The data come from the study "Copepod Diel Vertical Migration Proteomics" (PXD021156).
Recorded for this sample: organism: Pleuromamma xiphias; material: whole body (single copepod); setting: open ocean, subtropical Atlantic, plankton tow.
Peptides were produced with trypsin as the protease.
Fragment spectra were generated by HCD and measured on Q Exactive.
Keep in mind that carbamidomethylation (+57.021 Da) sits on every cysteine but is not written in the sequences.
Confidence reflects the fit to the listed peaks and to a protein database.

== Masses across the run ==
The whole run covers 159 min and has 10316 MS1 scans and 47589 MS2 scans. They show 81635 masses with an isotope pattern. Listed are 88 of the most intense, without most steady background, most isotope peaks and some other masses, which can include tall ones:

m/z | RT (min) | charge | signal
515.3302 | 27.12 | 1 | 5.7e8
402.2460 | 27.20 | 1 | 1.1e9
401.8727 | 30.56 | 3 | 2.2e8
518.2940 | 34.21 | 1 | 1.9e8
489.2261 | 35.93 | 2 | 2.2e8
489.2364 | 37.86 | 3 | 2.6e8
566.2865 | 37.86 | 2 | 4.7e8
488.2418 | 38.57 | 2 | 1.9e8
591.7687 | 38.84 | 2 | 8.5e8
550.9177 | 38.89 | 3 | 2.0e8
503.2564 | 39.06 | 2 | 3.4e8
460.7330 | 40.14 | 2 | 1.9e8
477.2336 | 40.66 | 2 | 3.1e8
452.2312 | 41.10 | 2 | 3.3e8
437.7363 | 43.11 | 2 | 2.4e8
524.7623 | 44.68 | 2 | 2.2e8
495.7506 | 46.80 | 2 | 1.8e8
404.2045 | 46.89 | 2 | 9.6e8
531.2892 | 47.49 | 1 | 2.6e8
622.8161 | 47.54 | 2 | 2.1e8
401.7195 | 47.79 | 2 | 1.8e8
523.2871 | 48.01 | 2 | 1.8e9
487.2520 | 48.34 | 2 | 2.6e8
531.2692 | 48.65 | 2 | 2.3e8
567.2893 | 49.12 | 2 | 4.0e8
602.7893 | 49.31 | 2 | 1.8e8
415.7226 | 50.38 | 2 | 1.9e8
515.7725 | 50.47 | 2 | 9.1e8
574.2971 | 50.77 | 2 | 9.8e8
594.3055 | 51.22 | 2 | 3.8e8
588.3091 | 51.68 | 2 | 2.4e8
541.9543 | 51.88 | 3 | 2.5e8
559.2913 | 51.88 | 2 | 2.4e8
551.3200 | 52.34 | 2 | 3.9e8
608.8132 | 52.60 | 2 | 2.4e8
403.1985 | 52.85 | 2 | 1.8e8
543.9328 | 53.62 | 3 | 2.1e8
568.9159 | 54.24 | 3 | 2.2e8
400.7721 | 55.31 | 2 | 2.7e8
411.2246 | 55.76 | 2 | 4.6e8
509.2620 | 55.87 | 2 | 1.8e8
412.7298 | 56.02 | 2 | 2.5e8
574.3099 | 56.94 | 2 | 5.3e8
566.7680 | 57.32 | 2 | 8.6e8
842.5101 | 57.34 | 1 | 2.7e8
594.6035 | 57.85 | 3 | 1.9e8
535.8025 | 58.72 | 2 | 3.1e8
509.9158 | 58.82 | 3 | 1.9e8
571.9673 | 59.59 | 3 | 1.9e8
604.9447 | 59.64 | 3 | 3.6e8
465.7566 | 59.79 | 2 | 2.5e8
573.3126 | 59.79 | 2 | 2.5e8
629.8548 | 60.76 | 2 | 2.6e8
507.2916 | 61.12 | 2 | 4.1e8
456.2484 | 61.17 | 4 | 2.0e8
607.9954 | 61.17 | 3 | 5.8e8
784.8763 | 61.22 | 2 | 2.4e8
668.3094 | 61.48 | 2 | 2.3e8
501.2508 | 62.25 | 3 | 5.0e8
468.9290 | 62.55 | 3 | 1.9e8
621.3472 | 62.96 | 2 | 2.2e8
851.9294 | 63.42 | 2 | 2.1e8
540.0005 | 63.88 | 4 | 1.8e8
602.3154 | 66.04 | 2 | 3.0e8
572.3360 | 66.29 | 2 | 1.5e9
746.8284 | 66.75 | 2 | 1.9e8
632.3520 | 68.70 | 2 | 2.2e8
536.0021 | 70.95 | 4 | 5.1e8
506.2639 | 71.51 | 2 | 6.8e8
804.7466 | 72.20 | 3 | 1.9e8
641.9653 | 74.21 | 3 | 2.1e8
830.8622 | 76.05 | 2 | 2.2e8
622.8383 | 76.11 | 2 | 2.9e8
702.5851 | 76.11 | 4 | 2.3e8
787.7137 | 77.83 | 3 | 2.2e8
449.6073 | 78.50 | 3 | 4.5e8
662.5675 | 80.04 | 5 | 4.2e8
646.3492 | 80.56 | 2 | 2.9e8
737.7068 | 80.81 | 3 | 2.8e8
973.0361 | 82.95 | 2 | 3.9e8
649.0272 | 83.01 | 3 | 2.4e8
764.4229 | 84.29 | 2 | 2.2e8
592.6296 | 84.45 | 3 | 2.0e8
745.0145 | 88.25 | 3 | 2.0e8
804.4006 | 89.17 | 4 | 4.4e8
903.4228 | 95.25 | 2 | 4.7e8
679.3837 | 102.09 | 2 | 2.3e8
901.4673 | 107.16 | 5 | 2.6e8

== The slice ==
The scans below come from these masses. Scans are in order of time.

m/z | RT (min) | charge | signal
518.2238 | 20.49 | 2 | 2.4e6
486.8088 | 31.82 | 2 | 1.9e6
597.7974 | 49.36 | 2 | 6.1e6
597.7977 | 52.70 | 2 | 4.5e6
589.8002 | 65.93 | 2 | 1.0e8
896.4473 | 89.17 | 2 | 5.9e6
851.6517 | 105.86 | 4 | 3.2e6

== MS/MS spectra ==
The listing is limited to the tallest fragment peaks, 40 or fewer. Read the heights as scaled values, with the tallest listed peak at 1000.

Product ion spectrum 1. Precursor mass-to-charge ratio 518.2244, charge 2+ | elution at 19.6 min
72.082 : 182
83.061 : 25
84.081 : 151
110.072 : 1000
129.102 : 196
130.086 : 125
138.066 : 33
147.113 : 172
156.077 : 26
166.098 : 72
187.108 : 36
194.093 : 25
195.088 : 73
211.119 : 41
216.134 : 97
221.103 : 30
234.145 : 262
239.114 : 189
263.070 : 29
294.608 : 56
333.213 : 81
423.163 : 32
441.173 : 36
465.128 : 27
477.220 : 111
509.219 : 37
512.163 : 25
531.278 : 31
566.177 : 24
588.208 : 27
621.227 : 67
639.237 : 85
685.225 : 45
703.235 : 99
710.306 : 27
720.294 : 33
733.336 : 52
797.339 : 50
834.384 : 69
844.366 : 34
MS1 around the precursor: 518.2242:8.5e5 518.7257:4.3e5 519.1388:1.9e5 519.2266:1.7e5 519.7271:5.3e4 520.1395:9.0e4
What each peak is:
147.113 y1
234.145 y2
333.213 y3
710.306 y6
797.339 y7
239.114 b2
441.173 b4
588.208 b5
294.608 b5 2+
703.235 b6
129.102 y1-H2O
130.086 y1-NH3
216.134 y2-H2O
531.278 y5-CH4SO
733.336 y7-CH4SO
834.384 y8-CH4SO
221.103 b2-H2O
423.163 b4-H2O
639.237 b6-CH4SO
685.225 b6-H2O
211.119 a2
509.219 precursor-H2O 2+
187.108 internal VS
263.070 internal DM[Oxidation]
465.128 internal SDM[Oxidation]D
72.082 V immonium
84.081 K-NH3 immonium
110.072 H immonium
Ranked matches: {"HTSDM[Oxidation]DVSK": "firm"}

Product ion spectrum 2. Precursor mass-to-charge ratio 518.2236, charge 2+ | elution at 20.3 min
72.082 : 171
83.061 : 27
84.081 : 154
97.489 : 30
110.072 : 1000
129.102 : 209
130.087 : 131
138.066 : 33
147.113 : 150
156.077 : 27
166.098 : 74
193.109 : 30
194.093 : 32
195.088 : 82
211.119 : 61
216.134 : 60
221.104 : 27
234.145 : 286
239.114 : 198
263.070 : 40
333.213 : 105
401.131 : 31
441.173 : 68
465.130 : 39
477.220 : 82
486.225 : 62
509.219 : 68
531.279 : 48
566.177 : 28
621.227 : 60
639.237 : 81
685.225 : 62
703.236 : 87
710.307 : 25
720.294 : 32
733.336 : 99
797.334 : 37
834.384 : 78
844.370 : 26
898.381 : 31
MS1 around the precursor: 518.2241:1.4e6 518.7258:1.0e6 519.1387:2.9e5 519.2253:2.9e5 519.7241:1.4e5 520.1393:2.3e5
The same precursor as scan 1. Shared peaks include scan 1's b2, b4, b6, y1, y2, y3, y6 and y7.
What each peak is:
147.113 y1
234.145 y2
333.213 y3
710.307 y6
797.334 y7
898.381 y8
239.114 b2
441.173 b4
703.236 b6
129.102 y1-H2O
130.087 y1-NH3
216.134 y2-H2O
531.279 y5-CH4SO
733.336 y7-CH4SO
834.384 y8-CH4SO
221.104 b2-H2O
639.237 b6-CH4SO
685.225 b6-H2O
211.119 a2
486.225 precursor-CH4SO 2+
509.219 precursor-H2O 2+
263.070 internal DM[Oxidation]
465.130 internal SDM[Oxidation]D
72.082 V immonium
84.081 K-NH3 immonium
110.072 H immonium
Ranked matches: {"HTSDM[Oxidation]DVSK": "firm"}

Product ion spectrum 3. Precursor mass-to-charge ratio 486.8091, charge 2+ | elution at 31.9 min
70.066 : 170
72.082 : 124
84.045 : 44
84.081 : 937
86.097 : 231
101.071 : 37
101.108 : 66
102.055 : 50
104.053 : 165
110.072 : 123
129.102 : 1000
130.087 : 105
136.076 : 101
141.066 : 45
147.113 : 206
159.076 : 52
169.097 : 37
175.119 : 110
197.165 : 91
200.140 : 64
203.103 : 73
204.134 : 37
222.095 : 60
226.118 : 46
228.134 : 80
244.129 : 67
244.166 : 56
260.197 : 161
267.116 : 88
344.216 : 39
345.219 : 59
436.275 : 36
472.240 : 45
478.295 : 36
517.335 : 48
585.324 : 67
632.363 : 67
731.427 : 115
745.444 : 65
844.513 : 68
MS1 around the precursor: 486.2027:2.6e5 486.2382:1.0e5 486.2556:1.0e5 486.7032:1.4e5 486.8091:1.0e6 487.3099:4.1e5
What each peak is:
147.113 y1
517.335 y4
632.363 y5
731.427 y6
844.513 y7
585.324 b5
129.102 y1-H2O
130.087 y1-NH3
101.108 a1
478.295 precursor-NH3 2+
72.082 V immonium
84.045 E-H2O immonium
84.081 K-NH3 immonium
86.097 L/I immonium
102.055 E immonium
Ranked matches: {"KIVDELKK": "good"}

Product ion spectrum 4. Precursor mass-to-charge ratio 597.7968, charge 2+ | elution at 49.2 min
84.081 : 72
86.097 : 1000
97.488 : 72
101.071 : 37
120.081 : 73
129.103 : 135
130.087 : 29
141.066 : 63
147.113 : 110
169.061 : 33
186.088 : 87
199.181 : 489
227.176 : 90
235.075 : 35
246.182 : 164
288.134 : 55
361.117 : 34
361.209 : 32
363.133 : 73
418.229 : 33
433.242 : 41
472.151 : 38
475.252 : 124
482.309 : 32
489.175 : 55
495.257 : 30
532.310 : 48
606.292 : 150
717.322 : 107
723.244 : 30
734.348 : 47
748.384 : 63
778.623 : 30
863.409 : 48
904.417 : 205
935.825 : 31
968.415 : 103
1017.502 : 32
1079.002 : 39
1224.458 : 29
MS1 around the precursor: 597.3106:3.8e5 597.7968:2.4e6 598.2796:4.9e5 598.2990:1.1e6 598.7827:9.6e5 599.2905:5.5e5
What each peak is:
147.113 y1
246.182 y2
361.209 y3
418.229 y4
475.252 y5
606.292 y6
734.348 y7
968.415 y9
227.176 b2
129.103 y1-H2O
130.087 y1-NH3
717.322 y7-NH3
904.417 y9-CH4SO
1017.502 y10-CH4SO
199.181 a2
235.075 internal SM[Oxidation]
361.117 internal MGGD
363.133 internal SM[Oxidation]Q
84.081 K-NH3 immonium
86.097 L/I immonium
101.071 Q immonium
Ranked matches: {"IISM[Oxidation]QMGGDVK": "firm"}

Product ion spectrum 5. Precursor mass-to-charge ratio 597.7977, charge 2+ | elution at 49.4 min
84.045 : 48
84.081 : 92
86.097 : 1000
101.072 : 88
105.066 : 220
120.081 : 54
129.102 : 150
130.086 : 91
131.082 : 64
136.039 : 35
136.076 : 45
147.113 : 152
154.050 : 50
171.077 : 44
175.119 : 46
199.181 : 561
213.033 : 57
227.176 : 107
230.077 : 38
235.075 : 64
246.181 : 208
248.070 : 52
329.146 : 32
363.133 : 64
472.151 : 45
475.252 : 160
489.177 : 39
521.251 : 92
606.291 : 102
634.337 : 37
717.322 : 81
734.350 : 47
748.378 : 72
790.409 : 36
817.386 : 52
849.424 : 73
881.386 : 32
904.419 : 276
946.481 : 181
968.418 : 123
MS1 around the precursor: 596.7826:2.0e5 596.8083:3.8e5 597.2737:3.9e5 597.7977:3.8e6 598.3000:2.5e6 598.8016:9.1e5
Same precursor as scan 4 and at about the same time. Shared peaks include that scan's b2, y1, y2, y5, y6, y7 and y9.
What each peak is:
147.113 y1
246.181 y2
475.252 y5
606.291 y6
734.350 y7
881.386 y8
968.418 y9
227.176 b2
129.102 y1-H2O
130.086 y1-NH3
717.322 y7-NH3
817.386 y8-CH4SO
904.419 y9-CH4SO
199.181 a2
230.077 internal GGD
235.075 internal SM[Oxidation]
329.146 internal GGDV
363.133 internal SM[Oxidation]Q
84.045 Q-NH3 immonium
84.081 K-NH3 immonium
86.097 L/I immonium
101.072 Q immonium
Ranked matches: {"IISM[Oxidation]QMGGDVK": "firm"}

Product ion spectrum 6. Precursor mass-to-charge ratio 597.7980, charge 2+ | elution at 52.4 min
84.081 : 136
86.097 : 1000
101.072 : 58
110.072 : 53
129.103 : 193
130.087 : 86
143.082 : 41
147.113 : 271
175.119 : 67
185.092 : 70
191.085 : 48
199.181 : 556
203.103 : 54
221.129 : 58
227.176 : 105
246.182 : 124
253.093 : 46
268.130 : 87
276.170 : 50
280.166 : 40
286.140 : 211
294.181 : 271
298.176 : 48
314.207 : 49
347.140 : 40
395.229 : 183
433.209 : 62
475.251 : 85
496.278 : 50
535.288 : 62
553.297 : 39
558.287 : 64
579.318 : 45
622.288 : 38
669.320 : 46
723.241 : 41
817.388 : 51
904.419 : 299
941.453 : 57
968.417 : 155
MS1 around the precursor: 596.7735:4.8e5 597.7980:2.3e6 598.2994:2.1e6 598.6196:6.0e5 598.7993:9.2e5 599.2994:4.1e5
Same precursor as scan 5, but 3 min later. A modification may sit on another residue here, which would move the fragments between the two sites. Recurring here: scan 5's b2, y1, y2, y5 and y9.
What each peak is:
147.113 y1
246.182 y2
475.251 y5
622.288 y6
968.417 y9
227.176 b2
314.207 b3
129.103 y1-H2O
130.087 y1-NH3
558.287 y6-CH4SO
817.388 y8-CH4SO
904.419 y9-CH4SO
199.181 a2
347.140 internal SMQ
84.081 K-NH3 immonium
86.097 L/I immonium
101.072 Q immonium
Ranked matches: {"IISMQM[Oxidation]GGDVK": "fair", "IISM[Oxidation]QMGGDVK": "speculative"}
The peaks do not settle the modification site.

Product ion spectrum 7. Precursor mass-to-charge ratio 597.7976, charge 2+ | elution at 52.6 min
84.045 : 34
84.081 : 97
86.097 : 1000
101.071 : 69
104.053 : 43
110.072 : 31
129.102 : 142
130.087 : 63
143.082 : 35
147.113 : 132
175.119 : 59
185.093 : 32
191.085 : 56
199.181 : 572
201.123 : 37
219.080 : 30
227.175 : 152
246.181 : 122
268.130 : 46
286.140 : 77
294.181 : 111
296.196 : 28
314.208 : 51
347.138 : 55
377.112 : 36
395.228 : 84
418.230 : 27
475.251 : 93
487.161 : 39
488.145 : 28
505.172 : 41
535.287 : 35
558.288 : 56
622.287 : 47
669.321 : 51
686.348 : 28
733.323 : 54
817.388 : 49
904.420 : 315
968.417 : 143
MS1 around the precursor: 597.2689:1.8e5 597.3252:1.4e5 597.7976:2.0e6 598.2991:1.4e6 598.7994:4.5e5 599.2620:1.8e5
The same precursor as scan 5, but 3 min later. A modification may sit on another residue here, which would move the fragments between the two sites. Shared peaks include that scan's b2, y1, y2, y5 and y9.
What each peak is:
147.113 y1
246.181 y2
418.230 y4
475.251 y5
622.287 y6
968.417 y9
227.175 b2
314.208 b3
129.102 y1-H2O
130.087 y1-NH3
558.288 y6-CH4SO
686.348 y7-CH4SO
733.323 y7-NH3
817.388 y8-CH4SO
904.420 y9-CH4SO
296.196 b3-H2O
199.181 a2
191.085 internal SM-CO
201.123 internal IS
219.080 internal SM
347.138 internal SMQ
377.112 internal M[Oxidation]GGD
84.045 Q-NH3 immonium
84.081 K-NH3 immonium
86.097 L/I immonium
101.071 Q immonium
104.053 M immonium
Ranked matches: {"IISMQM[Oxidation]GGDVK": "firm"}

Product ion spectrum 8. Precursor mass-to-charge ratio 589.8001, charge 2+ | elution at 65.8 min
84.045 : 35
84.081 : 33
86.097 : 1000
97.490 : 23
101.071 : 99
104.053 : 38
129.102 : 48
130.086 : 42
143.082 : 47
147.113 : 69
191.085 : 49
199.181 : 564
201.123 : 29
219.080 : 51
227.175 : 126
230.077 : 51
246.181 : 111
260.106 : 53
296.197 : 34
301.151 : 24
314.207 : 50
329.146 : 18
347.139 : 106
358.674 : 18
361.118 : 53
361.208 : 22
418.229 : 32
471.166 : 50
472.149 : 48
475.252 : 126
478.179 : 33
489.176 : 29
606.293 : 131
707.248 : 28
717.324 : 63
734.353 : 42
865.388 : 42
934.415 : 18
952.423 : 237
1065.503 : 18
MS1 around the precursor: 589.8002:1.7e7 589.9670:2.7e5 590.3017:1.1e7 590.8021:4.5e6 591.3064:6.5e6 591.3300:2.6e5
Against scan 4, this peptide measures about 15.99 Da lighter. The peaks in common include that scan's b2, y1, y2, y3, y4, y5, y6 and y7. Shifted by that mass: that scan's y9 to 952.423.
What each peak is:
147.113 y1
246.181 y2
361.208 y3
418.229 y4
475.252 y5
606.293 y6
734.353 y7
865.388 y8
952.423 y9
1065.503 y10
227.175 b2
314.207 b3
129.102 y1-H2O
130.086 y1-NH3
717.324 y7-NH3
358.674 y7-H2O 2+
934.415 y9-H2O
296.197 b3-H2O
199.181 a2
191.085 internal SM-CO
201.123 internal IS
219.080 internal SM
230.077 internal GGD
260.106 internal MQ
329.146 internal GGDV
347.139 internal SMQ
361.118 internal MGGD
478.179 internal SMQM
84.045 Q-NH3 immonium
84.081 K-NH3 immonium
86.097 L/I immonium
101.071 Q immonium
104.053 M immonium
Ranked matches: {"IISMQMGGDVK": "firm"}

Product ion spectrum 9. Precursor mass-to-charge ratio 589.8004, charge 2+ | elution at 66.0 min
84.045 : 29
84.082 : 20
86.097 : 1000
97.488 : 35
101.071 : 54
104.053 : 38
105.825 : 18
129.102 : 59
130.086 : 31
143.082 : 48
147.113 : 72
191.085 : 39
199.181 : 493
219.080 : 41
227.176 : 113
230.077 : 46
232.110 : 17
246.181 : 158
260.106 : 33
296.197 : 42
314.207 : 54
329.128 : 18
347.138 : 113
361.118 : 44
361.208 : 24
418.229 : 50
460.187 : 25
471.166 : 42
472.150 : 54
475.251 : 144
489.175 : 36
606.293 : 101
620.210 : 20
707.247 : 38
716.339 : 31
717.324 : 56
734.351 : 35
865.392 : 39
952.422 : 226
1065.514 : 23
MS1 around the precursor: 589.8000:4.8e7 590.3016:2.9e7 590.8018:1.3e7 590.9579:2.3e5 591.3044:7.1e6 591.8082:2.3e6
The same precursor as scan 8 and at about the same time. The peaks in common include that scan's y3, y4, y5, y6, y7, y8, y9 and y10.
What each peak is:
147.113 y1
246.181 y2
361.208 y3
418.229 y4
475.251 y5
606.293 y6
734.351 y7
865.392 y8
952.422 y9
1065.514 y10
227.176 b2
314.207 b3
129.102 y1-H2O
130.086 y1-NH3
716.339 y7-H2O
717.324 y7-NH3
296.197 b3-H2O
199.181 a2
191.085 internal SM-CO
219.080 internal SM
230.077 internal GGD
232.110 internal MQ-CO
260.106 internal MQ
329.128 internal SMQ-H2O
347.138 internal SMQ
361.118 internal MGGD
84.045 Q-NH3 immonium
84.082 K-NH3 immonium
86.097 L/I immonium
101.071 Q immonium
104.053 M immonium
Ranked matches: {"IISMQMGGDVK": "firm"}

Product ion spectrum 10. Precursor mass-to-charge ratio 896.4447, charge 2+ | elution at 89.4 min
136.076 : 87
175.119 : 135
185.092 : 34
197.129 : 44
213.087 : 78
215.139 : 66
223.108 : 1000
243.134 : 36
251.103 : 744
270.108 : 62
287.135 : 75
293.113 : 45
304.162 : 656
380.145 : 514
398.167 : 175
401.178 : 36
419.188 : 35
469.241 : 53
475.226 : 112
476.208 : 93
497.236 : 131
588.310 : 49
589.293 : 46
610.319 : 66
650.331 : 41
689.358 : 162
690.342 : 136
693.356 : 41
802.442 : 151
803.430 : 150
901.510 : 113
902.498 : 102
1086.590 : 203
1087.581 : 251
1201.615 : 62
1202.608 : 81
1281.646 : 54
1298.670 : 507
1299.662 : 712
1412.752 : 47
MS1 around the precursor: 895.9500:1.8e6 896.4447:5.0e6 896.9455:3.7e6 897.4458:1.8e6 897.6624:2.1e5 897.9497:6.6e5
What each peak is:
175.119 y1
304.162 y2
419.188 y3
476.208 y4
589.293 y5
690.342 y6
803.430 y7
902.498 y8
1087.581 y10
1202.608 y11
1299.662 y12
650.331 y12 2+
1412.752 y13
251.103 b2
380.145 b3
287.135 y2-NH3
401.178 y3-H2O
1281.646 y12-H2O
475.226 b4-H2O
1298.670 b12-H2O
223.108 a2
185.092 internal PD-CO
197.129 internal IT-H2O
213.087 internal PD
215.139 internal IT
243.134 internal EL
270.108 internal PDG
293.113 internal YE
398.167 internal PDGQ
497.236 internal PDGQV
610.319 internal PDGQVI
136.076 Y immonium
Ranked matches: {"SYELPDGQVITIGDER": "firm"}

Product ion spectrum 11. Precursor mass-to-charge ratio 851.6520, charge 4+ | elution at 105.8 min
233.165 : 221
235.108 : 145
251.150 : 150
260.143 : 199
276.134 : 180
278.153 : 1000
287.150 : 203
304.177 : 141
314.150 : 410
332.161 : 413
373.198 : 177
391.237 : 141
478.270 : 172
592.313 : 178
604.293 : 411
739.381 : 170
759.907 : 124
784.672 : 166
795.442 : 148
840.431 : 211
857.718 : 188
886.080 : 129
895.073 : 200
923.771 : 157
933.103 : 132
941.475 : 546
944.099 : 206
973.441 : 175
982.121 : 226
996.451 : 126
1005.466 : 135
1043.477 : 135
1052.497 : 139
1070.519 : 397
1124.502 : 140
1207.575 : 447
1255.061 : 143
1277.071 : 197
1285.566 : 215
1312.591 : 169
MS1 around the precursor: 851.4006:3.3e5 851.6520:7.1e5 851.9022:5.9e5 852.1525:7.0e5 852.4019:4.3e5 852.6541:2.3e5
What each peak is:
278.153 y2
391.237 y3
478.270 y4
592.313 y5
739.381 y6
840.431 y7
941.475 y8
1070.519 y9
1207.575 y10
604.293 y10 2+
260.143 y2-H2O
235.108 internal SF
251.150 internal IH
276.134 internal FQ
314.150 internal PSF-H2O
332.161 internal PSF
Ranked matches: {"RCPEALFQPSFLGM[Oxidation]ESCGIHETTFNSIMK": "fair"}

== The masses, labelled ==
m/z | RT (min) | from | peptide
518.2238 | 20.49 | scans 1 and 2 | HTSDM[Oxidation]DVSK
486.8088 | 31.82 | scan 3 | KIVDELKK
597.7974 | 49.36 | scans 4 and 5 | IISM[Oxidation]QMGGDVK
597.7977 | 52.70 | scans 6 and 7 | IISMQM[Oxidation]GGDVK
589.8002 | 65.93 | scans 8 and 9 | IISMQMGGDVK
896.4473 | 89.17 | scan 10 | SYELPDGQVITIGDER
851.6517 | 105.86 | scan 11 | RCPEALFQPSFLGM[Oxidation]ESCGIHETTFNSIMK (uncertain)